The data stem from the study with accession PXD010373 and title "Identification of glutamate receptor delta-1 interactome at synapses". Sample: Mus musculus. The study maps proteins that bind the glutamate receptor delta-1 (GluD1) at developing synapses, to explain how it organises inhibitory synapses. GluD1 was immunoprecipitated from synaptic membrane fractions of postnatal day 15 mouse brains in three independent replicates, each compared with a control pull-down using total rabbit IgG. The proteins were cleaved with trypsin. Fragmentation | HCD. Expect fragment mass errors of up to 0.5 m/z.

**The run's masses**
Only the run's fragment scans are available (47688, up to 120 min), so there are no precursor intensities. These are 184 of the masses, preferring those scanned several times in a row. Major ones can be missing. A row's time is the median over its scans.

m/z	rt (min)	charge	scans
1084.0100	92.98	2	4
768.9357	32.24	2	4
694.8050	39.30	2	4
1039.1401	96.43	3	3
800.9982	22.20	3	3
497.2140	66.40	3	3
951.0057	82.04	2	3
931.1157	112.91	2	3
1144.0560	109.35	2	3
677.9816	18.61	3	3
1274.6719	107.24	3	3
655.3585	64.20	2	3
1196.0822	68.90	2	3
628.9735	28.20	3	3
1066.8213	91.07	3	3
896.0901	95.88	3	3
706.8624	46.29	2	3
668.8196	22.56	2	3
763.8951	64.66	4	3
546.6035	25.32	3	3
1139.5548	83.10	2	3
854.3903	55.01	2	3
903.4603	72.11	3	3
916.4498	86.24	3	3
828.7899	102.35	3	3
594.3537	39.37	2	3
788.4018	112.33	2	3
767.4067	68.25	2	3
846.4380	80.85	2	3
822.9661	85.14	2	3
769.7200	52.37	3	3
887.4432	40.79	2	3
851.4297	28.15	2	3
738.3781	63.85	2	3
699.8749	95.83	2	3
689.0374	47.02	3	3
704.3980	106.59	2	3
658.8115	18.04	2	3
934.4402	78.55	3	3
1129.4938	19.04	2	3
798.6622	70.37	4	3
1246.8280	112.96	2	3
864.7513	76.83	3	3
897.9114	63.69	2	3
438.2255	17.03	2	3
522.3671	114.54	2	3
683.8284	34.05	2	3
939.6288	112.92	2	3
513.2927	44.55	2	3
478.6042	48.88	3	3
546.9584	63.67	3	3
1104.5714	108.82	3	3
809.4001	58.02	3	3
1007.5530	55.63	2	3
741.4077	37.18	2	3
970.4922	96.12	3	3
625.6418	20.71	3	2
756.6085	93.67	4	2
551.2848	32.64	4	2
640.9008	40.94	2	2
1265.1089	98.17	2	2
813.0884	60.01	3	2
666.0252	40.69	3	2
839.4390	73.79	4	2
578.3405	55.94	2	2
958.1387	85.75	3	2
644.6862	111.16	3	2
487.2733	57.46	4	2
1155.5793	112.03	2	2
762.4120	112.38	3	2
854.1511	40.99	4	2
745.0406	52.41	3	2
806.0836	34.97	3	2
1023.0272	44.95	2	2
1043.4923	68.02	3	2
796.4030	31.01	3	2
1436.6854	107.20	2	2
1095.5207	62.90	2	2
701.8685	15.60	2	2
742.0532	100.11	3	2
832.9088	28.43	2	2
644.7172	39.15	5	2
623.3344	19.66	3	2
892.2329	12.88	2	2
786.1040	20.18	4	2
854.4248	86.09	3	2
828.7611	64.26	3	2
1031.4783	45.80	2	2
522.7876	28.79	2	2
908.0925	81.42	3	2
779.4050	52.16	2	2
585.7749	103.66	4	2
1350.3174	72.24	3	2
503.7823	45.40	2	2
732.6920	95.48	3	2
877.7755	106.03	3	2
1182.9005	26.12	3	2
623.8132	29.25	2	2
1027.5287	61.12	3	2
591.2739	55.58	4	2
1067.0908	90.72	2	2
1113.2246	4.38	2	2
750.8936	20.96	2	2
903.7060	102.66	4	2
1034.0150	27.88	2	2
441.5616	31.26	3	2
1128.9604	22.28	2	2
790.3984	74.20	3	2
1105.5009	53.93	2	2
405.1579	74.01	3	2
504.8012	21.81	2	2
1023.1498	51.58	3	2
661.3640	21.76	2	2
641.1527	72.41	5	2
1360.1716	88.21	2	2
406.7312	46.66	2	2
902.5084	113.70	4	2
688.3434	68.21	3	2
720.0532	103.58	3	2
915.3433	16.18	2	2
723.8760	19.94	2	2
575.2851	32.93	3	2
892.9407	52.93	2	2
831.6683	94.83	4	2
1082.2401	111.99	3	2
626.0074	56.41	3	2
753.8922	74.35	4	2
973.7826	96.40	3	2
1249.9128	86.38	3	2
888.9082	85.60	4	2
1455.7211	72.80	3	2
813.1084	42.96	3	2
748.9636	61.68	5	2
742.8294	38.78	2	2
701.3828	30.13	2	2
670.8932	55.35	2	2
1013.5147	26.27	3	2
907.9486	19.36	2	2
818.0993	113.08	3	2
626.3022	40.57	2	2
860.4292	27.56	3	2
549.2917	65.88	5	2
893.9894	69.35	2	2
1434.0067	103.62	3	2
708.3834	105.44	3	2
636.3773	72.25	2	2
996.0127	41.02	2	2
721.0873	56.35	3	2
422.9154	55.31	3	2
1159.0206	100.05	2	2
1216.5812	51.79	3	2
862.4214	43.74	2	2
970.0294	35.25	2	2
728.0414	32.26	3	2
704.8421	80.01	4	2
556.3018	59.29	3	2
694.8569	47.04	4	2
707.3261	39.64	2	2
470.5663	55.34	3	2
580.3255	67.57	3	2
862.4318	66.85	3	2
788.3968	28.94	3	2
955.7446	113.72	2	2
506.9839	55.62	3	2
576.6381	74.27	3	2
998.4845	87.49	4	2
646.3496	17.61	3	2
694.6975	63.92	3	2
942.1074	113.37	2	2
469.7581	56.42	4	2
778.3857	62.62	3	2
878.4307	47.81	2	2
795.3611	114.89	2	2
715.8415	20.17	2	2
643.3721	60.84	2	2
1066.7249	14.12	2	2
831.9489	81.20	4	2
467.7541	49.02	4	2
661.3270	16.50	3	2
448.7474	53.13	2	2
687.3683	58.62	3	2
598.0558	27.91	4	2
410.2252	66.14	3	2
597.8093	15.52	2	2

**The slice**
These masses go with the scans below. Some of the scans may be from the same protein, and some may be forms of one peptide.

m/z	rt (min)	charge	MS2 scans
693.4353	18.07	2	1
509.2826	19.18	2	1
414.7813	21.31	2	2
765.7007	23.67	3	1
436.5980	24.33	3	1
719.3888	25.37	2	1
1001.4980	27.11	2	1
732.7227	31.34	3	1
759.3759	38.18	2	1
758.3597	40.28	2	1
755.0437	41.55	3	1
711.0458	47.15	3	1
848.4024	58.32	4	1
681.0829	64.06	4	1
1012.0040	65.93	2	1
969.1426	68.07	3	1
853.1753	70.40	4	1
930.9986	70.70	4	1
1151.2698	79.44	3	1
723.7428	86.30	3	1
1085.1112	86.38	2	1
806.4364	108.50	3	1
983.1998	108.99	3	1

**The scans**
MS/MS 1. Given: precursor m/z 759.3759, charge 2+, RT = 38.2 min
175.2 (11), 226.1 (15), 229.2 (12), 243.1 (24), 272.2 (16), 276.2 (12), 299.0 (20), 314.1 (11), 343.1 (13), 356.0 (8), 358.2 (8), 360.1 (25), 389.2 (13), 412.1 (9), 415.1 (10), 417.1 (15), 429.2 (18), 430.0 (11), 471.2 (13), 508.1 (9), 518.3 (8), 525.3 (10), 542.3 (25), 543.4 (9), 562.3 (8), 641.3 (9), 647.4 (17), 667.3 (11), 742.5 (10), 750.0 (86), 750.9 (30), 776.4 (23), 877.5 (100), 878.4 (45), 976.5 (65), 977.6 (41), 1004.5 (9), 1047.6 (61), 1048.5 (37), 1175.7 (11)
Candidate peptides:
#1 LDNQAVTEEELTR, probability 0.99
From: Cilia- and flagella-associated protein 410 (Cfap410, Q8C6G1)
Labelled peaks: 175.2 (y1+), 229.2 (b2+), 276.2 (y2+), 343.1 (b3+), 389.2 (y3+), 471.2 (b4+), 518.3 (y4+), 525.3 (b5-NH3+), 542.3 (b5+), 543.4 (b5+ isotope), 641.3 (b6+), 647.4 (y5+), 742.5 (b7+), 750.0 (precursor-H2O++), 776.4 (y6+), 877.5 (y7+), 878.4 (y7+ isotope), 976.5 (y8+), 977.6 (y8+ isotope), 1047.6 (y9+), 1048.5 (y9+ isotope), 1175.7 (y10+)

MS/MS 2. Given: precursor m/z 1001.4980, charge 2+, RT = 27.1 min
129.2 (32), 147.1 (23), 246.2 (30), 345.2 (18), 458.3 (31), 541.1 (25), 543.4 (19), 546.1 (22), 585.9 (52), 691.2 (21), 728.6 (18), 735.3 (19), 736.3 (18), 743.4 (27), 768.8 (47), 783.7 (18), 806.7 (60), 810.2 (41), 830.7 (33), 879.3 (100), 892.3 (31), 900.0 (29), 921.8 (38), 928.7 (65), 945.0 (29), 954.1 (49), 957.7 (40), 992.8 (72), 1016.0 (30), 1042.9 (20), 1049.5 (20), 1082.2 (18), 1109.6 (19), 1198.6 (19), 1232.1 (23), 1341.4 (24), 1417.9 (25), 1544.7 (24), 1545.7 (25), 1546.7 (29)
Candidate peptides:
#1 GFTQDFKEKDGYKPDVK, probability 0.99
From: U4/U6.U5 tri-snRNP-associated protein 1 (Sart1, Q9Z315)
Labelled peaks: 129.2 (y1-H2O+), 147.1 (y1+), 246.2 (y2+), 458.3 (y4+), 806.7 (y7+), 900.0 (y15++), 921.8 (y8+), 928.7 (b16++), 992.8 (precursor-H2O++), 1049.5 (y9+), 1544.7 (b13+), 1545.7 (b13+ isotope)

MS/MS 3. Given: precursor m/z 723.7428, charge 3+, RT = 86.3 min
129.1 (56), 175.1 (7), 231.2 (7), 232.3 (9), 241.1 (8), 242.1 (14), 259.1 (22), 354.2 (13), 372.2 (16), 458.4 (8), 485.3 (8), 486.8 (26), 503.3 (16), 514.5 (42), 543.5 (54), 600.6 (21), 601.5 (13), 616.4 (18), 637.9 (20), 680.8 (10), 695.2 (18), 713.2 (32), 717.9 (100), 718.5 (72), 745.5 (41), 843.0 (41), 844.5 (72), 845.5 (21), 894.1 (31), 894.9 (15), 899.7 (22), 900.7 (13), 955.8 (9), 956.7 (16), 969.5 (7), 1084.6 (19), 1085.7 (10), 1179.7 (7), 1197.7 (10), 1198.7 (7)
Candidate peptides:
#1 EELLKQLDDLKVELSQLR, probability 0.99
From: Large ribosomal subunit protein uL29 (Rpl35, Q6ZWV7)
Labelled peaks: 175.1 (y1+), 231.2 (a2+), 241.1 (b2-H2O+), 242.1 (b2-NH3+), 259.1 (b2+), 354.2 (b3-H2O+), 372.2 (b3+), 486.8 (y8++), 503.3 (y4+), 543.5 (y9++), 616.4 (y5+), 637.9 (y16+++), 680.8 (y17+++), 713.2 (b12++), 717.9 (precursor-H2O+++), 745.5 (y6+), 843.0 (y14++), 844.5 (y7+), 845.5 (y7+ isotope), 899.7 (y15++), 969.5 (b8+), 1084.6 (b9+), 1179.7 (b10-H2O+), 1197.7 (b10+), 1198.7 (b10+ isotope)

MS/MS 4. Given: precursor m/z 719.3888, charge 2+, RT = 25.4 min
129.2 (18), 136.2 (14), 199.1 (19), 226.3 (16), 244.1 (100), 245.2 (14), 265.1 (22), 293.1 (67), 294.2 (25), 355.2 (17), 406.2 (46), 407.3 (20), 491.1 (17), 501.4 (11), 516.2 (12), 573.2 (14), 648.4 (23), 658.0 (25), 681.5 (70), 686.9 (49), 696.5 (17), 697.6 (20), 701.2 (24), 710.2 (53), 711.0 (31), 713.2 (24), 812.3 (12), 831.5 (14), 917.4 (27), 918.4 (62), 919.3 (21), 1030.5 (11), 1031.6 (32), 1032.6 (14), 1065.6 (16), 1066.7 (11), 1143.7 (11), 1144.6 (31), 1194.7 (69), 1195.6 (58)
Candidate peptides:
#1 RTPNEAPSVLEPK, probability 0.90
From: Arginine/serine-rich protein PNISR (Pnisr, A2AJT4)
Labelled peaks: 129.2 (a1+ or y1-H2O+), 226.3 (y2-H2O+), 244.1 (y2+), 355.2 (b3+), 710.2 (precursor-H2O++), 1065.6 (b10+), 1066.7 (b10+ isotope), 1194.7 (b11+), 1195.6 (b11+ isotope)

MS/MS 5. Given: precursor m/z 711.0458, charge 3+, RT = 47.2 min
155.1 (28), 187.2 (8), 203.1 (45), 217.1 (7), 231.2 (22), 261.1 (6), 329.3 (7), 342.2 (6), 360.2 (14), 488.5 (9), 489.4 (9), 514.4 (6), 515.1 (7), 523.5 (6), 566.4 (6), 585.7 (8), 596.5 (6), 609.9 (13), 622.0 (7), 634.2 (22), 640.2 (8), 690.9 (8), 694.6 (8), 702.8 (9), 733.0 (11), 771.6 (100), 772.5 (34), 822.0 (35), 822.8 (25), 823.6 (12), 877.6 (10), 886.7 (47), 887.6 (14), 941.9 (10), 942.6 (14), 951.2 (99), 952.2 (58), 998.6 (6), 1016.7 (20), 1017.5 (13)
Candidate peptides:
#1 VMEETPSILRVPYEPSRK, probability 0.99
From: Rab11 family-interacting protein 2 (Rab11fip2, G3XA57)
Labelled peaks: 203.1 (a2+), 231.2 (b2+), 342.2 (b3-H2O+), 360.2 (b3+), 488.5 (y8++), 489.4 (b4+), 566.4 (y9++), 771.6 (y13++), 822.0 (y14++), 877.6 (y15-H2O++), 886.7 (y15++), 951.2 (y16++), 1016.7 (y17++)

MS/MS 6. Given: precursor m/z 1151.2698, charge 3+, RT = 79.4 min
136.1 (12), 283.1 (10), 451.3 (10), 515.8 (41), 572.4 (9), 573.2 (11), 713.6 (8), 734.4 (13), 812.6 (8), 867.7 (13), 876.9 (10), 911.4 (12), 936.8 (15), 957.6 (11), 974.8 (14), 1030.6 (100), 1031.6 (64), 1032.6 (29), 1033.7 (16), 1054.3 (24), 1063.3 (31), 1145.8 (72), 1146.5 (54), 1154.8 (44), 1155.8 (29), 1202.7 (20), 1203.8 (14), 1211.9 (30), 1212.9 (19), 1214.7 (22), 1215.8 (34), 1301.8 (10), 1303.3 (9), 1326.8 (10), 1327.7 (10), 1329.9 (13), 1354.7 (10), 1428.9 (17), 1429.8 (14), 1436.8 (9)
Candidate peptides:
#1 QTVNRGGGGFGGGPGPGGLQSGQTIALPAQGLIEFR, probability 0.90
From: Transcriptional regulator protein Pur-beta (Purb, O35295)
Labelled peaks: 283.1 (y4++), 451.3 (y3+), 515.8 (y9++), 572.4 (y10++), 713.6 (b7+), 734.4 (y6+), 812.6 (b19++), 867.7 (b20-H2O++), 876.9 (b20++), 911.4 (b21-H2O++ or b21-NH3++), 957.6 (b10-NH3+), 1030.6 (y9+), 1054.3 (b24-H2O++), 1063.3 (b24++), 1211.9 (b27++), 1214.7 (y11+), 1327.7 (y12+), 1428.9 (y13+), 1429.8 (y13+ isotope), 1436.8 (b17-NH3+)

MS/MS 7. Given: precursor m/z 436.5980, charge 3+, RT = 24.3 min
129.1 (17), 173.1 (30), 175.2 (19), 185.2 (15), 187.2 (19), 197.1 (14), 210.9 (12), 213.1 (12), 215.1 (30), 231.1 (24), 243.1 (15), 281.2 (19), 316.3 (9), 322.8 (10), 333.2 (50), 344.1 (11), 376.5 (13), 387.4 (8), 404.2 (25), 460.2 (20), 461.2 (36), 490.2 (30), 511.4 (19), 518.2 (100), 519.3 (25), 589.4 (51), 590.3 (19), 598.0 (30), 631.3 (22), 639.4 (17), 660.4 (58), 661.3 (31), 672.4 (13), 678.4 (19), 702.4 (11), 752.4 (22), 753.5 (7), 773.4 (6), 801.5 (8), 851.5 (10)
Candidate peptides:
#1 LTELVLQAHRK, probability 0.95
From: Ras-related protein Rab-15 (Rab15, Q8K386)
Labelled peaks: 129.1 (y1-H2O+), 187.2 (a2+), 197.1 (b2-H2O+), 215.1 (b2+), 316.3 (a3+), 344.1 (b3+), 511.4 (y4+), 598.0 (y10++), 639.4 (y5+), 752.4 (y6+), 753.5 (y6+ isotope), 851.5 (y7+)

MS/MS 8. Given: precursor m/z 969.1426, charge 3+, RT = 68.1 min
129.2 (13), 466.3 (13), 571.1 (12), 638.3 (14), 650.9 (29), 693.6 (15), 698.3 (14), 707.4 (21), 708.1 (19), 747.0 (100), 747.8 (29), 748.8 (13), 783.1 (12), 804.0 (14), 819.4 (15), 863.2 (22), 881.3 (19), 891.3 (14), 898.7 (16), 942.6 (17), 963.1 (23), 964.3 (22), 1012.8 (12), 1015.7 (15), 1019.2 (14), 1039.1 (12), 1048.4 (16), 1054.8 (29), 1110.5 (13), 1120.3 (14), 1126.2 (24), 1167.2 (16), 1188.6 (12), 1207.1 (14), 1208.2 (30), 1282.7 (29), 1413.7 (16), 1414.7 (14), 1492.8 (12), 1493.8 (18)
Candidate peptides:
#1 EKEVIMRADDLLPLGDQTQDGDFGSR, probability 0.90
From: U4/U6.U5 tri-snRNP-associated protein 1 (Sart1, Q9Z315)
Labelled peaks: 466.3 (y4+), 638.3 (y6+), 650.9 (b11++), 698.3 (y13++), 707.4 (b12++), 747.0 (y14++), 881.3 (y8+), 898.7 (b16++), 1012.8 (b18++), 1110.5 (y10+), 1282.7 (y12+ or b11-H2O+), 1413.7 (b12+), 1414.7 (b12+ isotope), 1492.8 (y14+ or b13-H2O+)

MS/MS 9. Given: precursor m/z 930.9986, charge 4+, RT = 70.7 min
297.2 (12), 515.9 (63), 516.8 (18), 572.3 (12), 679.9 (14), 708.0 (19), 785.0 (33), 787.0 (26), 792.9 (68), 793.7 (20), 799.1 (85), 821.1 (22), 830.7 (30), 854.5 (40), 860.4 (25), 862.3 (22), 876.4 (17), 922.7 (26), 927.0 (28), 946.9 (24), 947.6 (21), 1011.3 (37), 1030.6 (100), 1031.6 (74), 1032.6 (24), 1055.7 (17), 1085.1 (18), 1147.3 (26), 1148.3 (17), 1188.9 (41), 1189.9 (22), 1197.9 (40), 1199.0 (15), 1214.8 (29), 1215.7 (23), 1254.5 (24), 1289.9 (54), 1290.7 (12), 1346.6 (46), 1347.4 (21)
Against scan 6, the neutral mass is about 269.18 Da heavier. The peaks in common include that scan's y9+, y9++, y10++ and y11+. Shifted by that mass, divided by the ion's charge: scan 6's b19++ to 946.9 (b21++ here), b20++ to 1011.3 (b22++ here), b24++ to 1197.9 (b26++ here), b27++ to 1346.6 (b29++ here).
Candidate peptides:
#1 IRQTVNRGGGGFGGGPGPGGLQSGQTIALPAQGLIEFR, probability 0.90
From: Transcriptional regulator protein Pur-beta (Purb, O35295)
Labelled peaks: 515.9 (y9++), 572.3 (y10++), 708.0 (b15++), 785.0 (b17++), 799.1 (b26+++), 860.4 (b28+++), 862.3 (b19++ or y7+), 946.9 (b21++), 1011.3 (b22++), 1030.6 (y9+), 1031.6 (y9+ isotope), 1147.3 (b25++), 1188.9 (b26-H2O++), 1197.9 (b26++), 1214.8 (y11+), 1215.7 (y11+ isotope), 1254.5 (b27++), 1289.9 (b28++), 1346.6 (b29++)

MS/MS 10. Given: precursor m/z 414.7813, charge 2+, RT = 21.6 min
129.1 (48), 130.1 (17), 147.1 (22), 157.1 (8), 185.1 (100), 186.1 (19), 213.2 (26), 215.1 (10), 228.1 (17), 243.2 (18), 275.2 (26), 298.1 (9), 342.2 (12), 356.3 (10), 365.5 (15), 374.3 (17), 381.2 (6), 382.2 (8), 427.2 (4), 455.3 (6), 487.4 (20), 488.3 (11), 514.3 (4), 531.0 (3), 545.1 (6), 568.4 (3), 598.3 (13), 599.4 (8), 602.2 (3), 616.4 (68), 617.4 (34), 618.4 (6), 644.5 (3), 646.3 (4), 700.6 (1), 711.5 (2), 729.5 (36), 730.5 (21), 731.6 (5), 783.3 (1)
Candidate peptides:
#1 VLEIVKK, probability 0.98
From: U4/U6.U5 tri-snRNP-associated protein 1 (Sart1, Q9Z315) (or a close relative)
Labelled peaks: 129.1 (y1-H2O+), 147.1 (y1+), 185.1 (a2+), 213.2 (b2+), 275.2 (y2+), 342.2 (b3+), 356.3 (y3-H2O+), 365.5 (y6++), 374.3 (y3+), 427.2 (a4+), 455.3 (b4+), 487.4 (y4+), 598.3 (y5-H2O+), 616.4 (y5+), 617.4 (y5+ isotope), 711.5 (y6-H2O+), 729.5 (y6+), 730.5 (y6+ isotope)

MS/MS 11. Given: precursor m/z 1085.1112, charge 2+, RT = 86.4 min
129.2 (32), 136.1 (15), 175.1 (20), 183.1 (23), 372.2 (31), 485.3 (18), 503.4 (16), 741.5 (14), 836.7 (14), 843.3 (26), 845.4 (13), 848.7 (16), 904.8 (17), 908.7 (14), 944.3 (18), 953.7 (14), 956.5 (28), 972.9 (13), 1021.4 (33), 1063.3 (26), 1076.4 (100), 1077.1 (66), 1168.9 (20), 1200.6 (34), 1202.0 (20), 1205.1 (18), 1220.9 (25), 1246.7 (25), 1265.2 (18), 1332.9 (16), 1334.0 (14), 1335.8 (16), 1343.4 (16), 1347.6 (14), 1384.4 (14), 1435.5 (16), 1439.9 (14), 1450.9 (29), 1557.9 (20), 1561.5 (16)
Same neutral mass as scan 3, at another charge and at about the same time. The peaks in common include that scan's b3+, y1+, y4+ and y14++.
Candidate peptides:
#1 EELLKQLDDLKVELSQLR, probability 0.90
From: Large ribosomal subunit protein uL29 (Rpl35, Q6ZWV7)
Labelled peaks: 175.1 (y1+), 372.2 (b3+), 485.3 (b4+), 503.4 (y4+), 741.5 (b6+), 843.3 (y14++), 1076.4 (precursor-H2O++), 1200.6 (y10+)

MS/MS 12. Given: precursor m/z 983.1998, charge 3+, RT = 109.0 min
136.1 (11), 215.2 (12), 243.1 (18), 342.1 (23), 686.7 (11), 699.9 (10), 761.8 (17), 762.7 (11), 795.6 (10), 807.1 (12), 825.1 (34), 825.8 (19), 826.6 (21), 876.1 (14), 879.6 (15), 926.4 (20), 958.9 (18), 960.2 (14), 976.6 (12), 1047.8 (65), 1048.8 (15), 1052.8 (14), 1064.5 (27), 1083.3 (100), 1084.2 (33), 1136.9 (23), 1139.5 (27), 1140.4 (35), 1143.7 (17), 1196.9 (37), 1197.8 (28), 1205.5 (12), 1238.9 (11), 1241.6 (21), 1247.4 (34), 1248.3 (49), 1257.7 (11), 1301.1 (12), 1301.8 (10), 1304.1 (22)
Candidate peptides:
#1 LEVLTNLANETNIPTVLREFQTYIR, probability 0.90
From: AP-3 complex subunit beta-2 (Ap3b2, Q9JME5)
Labelled peaks: 136.1 (imm(Y)), 215.2 (a2+), 243.1 (b2+), 342.1 (b3+), 761.8 (y12++ or b14++), 826.6 (a8+), 926.4 (y15++), 1047.8 (y17++), 1083.3 (y18++), 1139.5 (y19++), 1196.9 (y20++), 1247.4 (y21++), 1304.1 (y22++)

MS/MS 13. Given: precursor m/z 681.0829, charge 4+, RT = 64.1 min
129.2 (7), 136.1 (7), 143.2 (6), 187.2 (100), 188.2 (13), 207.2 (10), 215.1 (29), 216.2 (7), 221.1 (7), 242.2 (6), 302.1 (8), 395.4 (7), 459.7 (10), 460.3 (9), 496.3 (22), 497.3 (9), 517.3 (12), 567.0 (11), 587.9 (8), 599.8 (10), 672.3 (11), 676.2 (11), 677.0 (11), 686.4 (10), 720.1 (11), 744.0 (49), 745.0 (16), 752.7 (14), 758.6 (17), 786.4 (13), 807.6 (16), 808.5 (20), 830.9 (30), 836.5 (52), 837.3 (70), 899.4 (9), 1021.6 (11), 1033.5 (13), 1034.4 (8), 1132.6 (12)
Candidate peptides:
#1 TLSFDTSKLNQPGSIVDEGEHSFGR, probability 0.99
From: Rab11 family-interacting protein 2 (Rab11fip2, G3XA57)
Labelled peaks: 187.2 (a2+), 215.1 (b2+ or y2-NH3+), 302.1 (b3+), 395.4 (y7++), 496.3 (y14+++), 517.3 (y9++), 567.0 (y10++), 720.1 (y20+++), 744.0 (y14++), 758.6 (y21+++), 786.4 (b15-H2O++), 830.9 (b23+++), 1033.5 (y9+), 1034.4 (y9+ isotope), 1132.6 (y10+)

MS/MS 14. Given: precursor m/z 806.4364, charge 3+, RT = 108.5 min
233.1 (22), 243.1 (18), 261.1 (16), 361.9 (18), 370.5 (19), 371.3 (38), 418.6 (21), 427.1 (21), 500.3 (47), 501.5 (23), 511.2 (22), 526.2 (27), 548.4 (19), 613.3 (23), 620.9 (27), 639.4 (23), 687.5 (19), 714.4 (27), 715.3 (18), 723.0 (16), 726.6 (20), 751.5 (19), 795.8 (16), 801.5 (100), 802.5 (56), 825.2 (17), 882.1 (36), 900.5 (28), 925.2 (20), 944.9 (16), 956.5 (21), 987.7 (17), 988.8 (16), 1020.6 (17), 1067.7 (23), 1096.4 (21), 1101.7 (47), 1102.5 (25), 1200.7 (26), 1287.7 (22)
Candidate peptides:
#1 EM[+15.9949]PSLEVITLSVNSVSTLEPVR at M+1, probability 0.85
From: Cilia- and flagella-associated protein 410 (Cfap410, Q8C6G1)
Labelled peaks: 371.3 (y3+), 500.3 (y4+), 613.3 (y5+), 714.4 (y6+), 751.5 (y14++), 801.5 (y7+), 900.5 (y8+), 987.7 (y9+), 1101.7 (y10+), 1102.5 (y10+ isotope), 1200.7 (y11+), 1287.7 (y12+)

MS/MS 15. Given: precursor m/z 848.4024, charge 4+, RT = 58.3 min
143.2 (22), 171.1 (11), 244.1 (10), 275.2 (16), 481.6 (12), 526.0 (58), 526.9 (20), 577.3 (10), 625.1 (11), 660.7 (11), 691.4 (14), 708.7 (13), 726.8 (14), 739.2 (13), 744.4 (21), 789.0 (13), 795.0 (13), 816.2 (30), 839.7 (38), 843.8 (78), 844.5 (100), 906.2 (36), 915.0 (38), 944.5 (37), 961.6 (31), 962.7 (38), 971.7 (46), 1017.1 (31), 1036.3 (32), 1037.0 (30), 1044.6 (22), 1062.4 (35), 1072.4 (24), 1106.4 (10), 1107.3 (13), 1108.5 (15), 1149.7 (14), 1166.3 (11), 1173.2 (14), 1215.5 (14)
Candidate peptides: no confident match

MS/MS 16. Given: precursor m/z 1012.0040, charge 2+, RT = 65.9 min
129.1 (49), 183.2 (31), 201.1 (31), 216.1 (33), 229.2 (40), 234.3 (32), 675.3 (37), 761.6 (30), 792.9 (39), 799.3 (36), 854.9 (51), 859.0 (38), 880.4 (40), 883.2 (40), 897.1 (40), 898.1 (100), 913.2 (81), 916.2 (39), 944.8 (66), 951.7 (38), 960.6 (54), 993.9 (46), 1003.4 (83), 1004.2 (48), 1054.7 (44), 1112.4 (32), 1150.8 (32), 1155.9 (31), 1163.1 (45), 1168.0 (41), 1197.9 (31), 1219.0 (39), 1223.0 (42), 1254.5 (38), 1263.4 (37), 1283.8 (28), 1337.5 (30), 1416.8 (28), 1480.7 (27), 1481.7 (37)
Candidate peptides:
#1 DISNLEENDETRFILSK, probability 0.90
From: Sodium-dependent neutral amino acid transporter SLC6A17 (Slc6a17, Q8BJI1)
Labelled peaks: 229.2 (b2+), 234.3 (y2+), 898.1 (y15++), 993.9 (y8+), 1003.4 (precursor-H2O++), 1223.0 (y10+), 1416.8 (b12+), 1480.7 (y12+)

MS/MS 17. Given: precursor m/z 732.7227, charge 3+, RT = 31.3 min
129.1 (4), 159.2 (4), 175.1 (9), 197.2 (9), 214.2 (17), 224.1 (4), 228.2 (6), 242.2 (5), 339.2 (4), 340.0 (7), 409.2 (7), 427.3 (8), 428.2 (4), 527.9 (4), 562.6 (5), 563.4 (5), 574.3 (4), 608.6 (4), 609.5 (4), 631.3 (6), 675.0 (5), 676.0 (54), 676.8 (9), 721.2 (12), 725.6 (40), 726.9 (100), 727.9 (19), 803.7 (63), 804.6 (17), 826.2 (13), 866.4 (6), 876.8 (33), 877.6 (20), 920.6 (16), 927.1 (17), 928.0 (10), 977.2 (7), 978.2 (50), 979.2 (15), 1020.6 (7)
Candidate peptides:
#1 QIDSFGVVPESGSLKSPHRR, probability 0.90
From: Rab11 family-interacting protein 2 (Rab11fip2, G3XA57)
Labelled peaks: 175.1 (y1+), 214.2 (a2+), 224.1 (b2-H2O+), 242.2 (b2+), 339.2 (b3-H2O+), 427.3 (b4-NH3+), 527.9 (b10-H2O++), 574.3 (b5-NH3+), 631.3 (b6-NH3+), 676.0 (y12++), 725.6 (y13++), 726.9 (precursor-H2O+++), 803.7 (y15++), 876.8 (y16++), 920.6 (y17++), 978.2 (y18++), 1020.6 (y9-NH3+)

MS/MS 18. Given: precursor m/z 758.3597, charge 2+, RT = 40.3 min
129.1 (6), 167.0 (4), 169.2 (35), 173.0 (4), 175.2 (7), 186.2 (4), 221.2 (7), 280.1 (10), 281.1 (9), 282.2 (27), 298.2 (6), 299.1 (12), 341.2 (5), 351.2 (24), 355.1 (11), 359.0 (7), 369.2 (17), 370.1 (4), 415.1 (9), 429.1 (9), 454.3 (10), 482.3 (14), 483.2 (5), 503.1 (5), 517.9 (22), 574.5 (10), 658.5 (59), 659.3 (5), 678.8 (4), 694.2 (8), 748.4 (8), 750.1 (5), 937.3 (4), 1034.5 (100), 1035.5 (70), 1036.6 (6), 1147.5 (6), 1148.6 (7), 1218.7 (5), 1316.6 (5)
Candidate peptides:
#1 EAPALPNETAMSER, probability 0.99
From: Glutamate receptor, ionotropic, delta 2 (Grid2, A0A1B0GRX8)
Labelled peaks: 173.0 (a2+), 175.2 (y1+), 280.1 (b3-H2O+), 298.2 (b3+), 341.2 (a4+), 351.2 (b4-H2O+), 369.2 (b4+), 370.1 (b4+ isotope), 454.3 (a5+), 482.3 (b5+), 483.2 (b5+ isotope), 517.9 (y9++), 574.5 (y10++), 658.5 (y12++), 937.3 (y8+), 1034.5 (y9+), 1035.5 (y9+ isotope), 1147.5 (y10+), 1218.7 (y11+)

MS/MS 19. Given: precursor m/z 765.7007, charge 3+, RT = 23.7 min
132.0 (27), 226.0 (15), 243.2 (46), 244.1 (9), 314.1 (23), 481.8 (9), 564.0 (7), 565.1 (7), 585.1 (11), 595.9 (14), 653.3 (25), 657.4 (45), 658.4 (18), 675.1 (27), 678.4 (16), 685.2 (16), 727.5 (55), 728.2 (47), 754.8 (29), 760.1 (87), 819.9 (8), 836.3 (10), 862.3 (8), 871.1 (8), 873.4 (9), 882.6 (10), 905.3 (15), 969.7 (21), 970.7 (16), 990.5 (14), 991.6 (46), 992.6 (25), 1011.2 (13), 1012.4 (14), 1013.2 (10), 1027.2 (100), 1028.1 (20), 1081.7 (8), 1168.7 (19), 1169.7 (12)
Candidate peptides:
#1 NQASSHDLHHSAQLGRPLDDP, probability 0.90
From: Glutamate receptor, ionotropic, delta 2 (Grid2, A0A1B0GRX8)
Labelled peaks: 226.0 (b2-NH3+), 243.2 (b2+), 314.1 (b3+), 481.8 (y13+++), 585.1 (y11++), 653.3 (y12++), 685.2 (y19+++), 727.5 (b20+++), 728.2 (y20+++), 754.8 (b14-H2O++), 760.1 (precursor-H2O+++), 836.3 (y15++ or b8-NH3+), 882.6 (y8+), 990.5 (b9+), 991.6 (y18++), 1027.2 (y19++), 1081.7 (y10+), 1168.7 (y11+), 1169.7 (y11+ isotope)

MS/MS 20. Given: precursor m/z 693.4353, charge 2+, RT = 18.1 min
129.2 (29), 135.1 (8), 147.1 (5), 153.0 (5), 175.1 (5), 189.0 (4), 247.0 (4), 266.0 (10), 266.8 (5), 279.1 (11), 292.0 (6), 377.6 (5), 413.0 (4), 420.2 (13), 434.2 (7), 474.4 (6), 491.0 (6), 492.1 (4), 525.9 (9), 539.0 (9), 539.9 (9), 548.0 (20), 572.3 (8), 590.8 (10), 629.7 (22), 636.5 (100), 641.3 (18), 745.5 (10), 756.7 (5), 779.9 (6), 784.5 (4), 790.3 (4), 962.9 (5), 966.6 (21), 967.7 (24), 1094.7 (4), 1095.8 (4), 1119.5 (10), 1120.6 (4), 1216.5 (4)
Candidate peptides:
#1 KYKPLDLRPKK, probability 0.99
From: Large ribosomal subunit protein uL29 (Rpl35, Q6ZWV7)
Labelled peaks: 129.2 (y1-H2O+), 147.1 (y1+), 292.0 (b2+), 420.2 (b3+), 539.0 (y9-H2O++), 548.0 (y9++), 629.7 (y10++), 641.3 (y5+), 745.5 (b6+), 756.7 (y6+), 966.6 (y8+)

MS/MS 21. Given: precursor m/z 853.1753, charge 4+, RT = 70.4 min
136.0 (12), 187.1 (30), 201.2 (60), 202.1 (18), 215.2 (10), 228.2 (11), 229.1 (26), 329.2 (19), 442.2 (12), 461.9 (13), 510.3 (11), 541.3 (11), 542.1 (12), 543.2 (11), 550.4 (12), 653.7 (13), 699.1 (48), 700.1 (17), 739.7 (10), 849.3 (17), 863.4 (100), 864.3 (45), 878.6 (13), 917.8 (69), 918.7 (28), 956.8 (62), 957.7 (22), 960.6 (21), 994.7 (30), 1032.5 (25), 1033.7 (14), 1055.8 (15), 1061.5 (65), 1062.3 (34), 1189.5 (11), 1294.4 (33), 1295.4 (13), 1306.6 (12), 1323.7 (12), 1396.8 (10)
Candidate peptides:
#1 DISNLEENDETRFILSKVPSEAPSPMPTHR, probability 0.90
From: Sodium-dependent neutral amino acid transporter SLC6A17 (Slc6a17, Q8BJI1)
Labelled peaks: 201.2 (a2+), 229.1 (b2+), 461.9 (y8++), 510.3 (y4+), 541.3 (y15+++), 653.7 (y12++), 956.8 (y25+++), 1032.5 (y27+++), 1061.5 (y28+++), 1306.6 (y12+)

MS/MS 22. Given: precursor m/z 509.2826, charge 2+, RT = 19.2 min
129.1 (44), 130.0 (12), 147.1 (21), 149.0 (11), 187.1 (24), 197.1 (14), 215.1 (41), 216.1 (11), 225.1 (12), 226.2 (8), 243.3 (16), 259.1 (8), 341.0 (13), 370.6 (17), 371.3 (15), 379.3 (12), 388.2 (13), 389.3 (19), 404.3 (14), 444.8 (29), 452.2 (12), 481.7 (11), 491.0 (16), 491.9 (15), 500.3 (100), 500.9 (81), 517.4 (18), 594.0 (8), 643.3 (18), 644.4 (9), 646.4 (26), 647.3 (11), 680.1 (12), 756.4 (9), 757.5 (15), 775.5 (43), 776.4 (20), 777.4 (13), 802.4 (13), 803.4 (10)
Candidate peptides:
#1 ELEEIRTK, probability 0.75
#2 EIEELRTK, probability 0.25
From: U4/U6.U5 tri-snRNP-associated protein 1 (Sart1, Q9Z315) (or a close relative)
Labelled peaks (best match): 129.1 (y1-H2O+), 147.1 (y1+), 215.1 (a2+), 225.1 (b2-H2O+), 243.3 (b2+), 259.1 (y4++), 388.2 (y6++), 404.3 (y3+), 444.8 (y7++), 500.3 (precursor-H2O++), 517.4 (y4+), 646.4 (y5+), 647.3 (y5+ isotope), 757.5 (y6-H2O+), 775.5 (y6+), 776.4 (y6+ isotope)

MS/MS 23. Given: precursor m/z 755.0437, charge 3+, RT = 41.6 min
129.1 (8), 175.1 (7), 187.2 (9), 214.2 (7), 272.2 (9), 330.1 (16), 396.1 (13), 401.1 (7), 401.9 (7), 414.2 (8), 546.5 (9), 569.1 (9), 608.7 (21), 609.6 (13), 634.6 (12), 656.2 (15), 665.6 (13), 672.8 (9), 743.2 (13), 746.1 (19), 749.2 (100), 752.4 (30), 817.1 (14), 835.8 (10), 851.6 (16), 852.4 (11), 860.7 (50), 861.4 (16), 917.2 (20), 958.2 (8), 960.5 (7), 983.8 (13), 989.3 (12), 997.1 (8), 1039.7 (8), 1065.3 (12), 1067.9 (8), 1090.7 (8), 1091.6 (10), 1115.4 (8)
Candidate peptides:
#1 QGTGSLSESSIPSISDTSTPRR, probability 0.99
From: Voltage-dependent R-type calcium channel subunit alpha-1E (Cacna1e, Q61290)
Labelled peaks: 175.1 (y1+), 414.2 (b5-NH3+), 608.7 (y11++), 665.6 (y12++), 672.8 (b14++), 743.2 (b8-NH3+ or y14-H2O++), 749.2 (precursor-H2O+++), 752.4 (y14++), 817.1 (y15++), 851.6 (y16-H2O++), 860.7 (y16++), 917.2 (y17++), 958.2 (b20-H2O++), 960.5 (y18++), 989.3 (y19++), 1039.7 (y20++), 1067.9 (y21++)

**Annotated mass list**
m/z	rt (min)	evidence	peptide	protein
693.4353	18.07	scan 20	KYKPLDLRPKK	Rpl35
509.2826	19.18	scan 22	ELEEIRTK (I or L uncertain)	Sart1 (or a close relative)
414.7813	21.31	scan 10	VLEIVKK	Sart1 (or a close relative)
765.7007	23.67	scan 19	NQASSHDLHHSAQLGRPLDDP	Grid2
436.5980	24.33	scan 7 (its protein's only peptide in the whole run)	LTELVLQAHRK	Rab15 (rests on one peptide)
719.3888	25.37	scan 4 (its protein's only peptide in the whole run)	RTPNEAPSVLEPK	Pnisr (rests on one peptide)
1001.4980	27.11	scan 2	GFTQDFKEKDGYKPDVK	Sart1
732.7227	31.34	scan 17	QIDSFGVVPESGSLKSPHRR	Rab11fip2
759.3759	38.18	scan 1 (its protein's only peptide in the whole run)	LDNQAVTEEELTR	Cfap410 (rests on one peptide)
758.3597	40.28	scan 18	EAPALPNETAMSER	Grid2
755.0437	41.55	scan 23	QGTGSLSESSIPSISDTSTPRR	Cacna1e
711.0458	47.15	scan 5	VMEETPSILRVPYEPSRK	Rab11fip2
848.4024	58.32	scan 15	unknown	-
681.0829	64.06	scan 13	TLSFDTSKLNQPGSIVDEGEHSFGR	Rab11fip2
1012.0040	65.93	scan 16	DISNLEENDETRFILSK	Slc6a17
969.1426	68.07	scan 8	EKEVIMRADDLLPLGDQTQDGDFGSR	Sart1
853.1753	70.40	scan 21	DISNLEENDETRFILSKVPSEAPSPMPTHR	Slc6a17
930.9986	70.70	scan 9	IRQTVNRGGGGFGGGPGPGGLQSGQTIALPAQGLIEFR	Purb
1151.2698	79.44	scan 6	QTVNRGGGGFGGGPGPGGLQSGQTIALPAQGLIEFR	Purb
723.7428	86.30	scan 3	EELLKQLDDLKVELSQLR	Rpl35
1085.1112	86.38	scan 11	EELLKQLDDLKVELSQLR	Rpl35
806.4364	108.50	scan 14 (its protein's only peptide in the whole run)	EM[+15.9949]PSLEVITLSVNSVSTLEPVR at M+1	Cfap410 (rests on one peptide)
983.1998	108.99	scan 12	LEVLTNLANETNIPTVLREFQTYIR	Ap3b2

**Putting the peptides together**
- Scans 1 and 14: 2 peptides of Cilia- and flagella-associated protein 410 (Cfap410, Q8C6G1). These scans cover residues 38-59 and 121-133 of its 249 residues.
- Scans 2, 8, 10 and 22: 4 peptides of U4/U6.U5 tri-snRNP-associated protein 1 (Sart1, Q9Z315). These scans cover residues 364-371, 413-438, 531-537 and 699-715 of its 806 residues. 2 of the peptides could also come from a close relative.
- Scans 3, 11 and 20: 2 peptides of Large ribosomal subunit protein uL29 (Rpl35, Q6ZWV7). These scans cover residues 15-32 and 77-87 of its 123 residues.
- Scans 5, 13 and 17: 3 peptides of Rab11 family-interacting protein 2 (Rab11fip2, G3XA57). These scans cover residues 255-299 and 488-505 of its 512 residues.
- Scans 6 and 9: 2 peptides of Transcriptional regulator protein Pur-beta (Purb, O35295). These scans cover residues 158-195 of its 324 residues.
- Scans 16 and 21: 2 peptides of Sodium-dependent neutral amino acid transporter SLC6A17 (Slc6a17, Q8BJI1). These scans cover residues 663-692 of its 727 residues.
- Scans 18 and 19: 2 peptides of Glutamate receptor, ionotropic, delta 2 (Grid2, A0A1B0GRX8). These scans cover residues 71-84 and 103-123 of its 123 residues.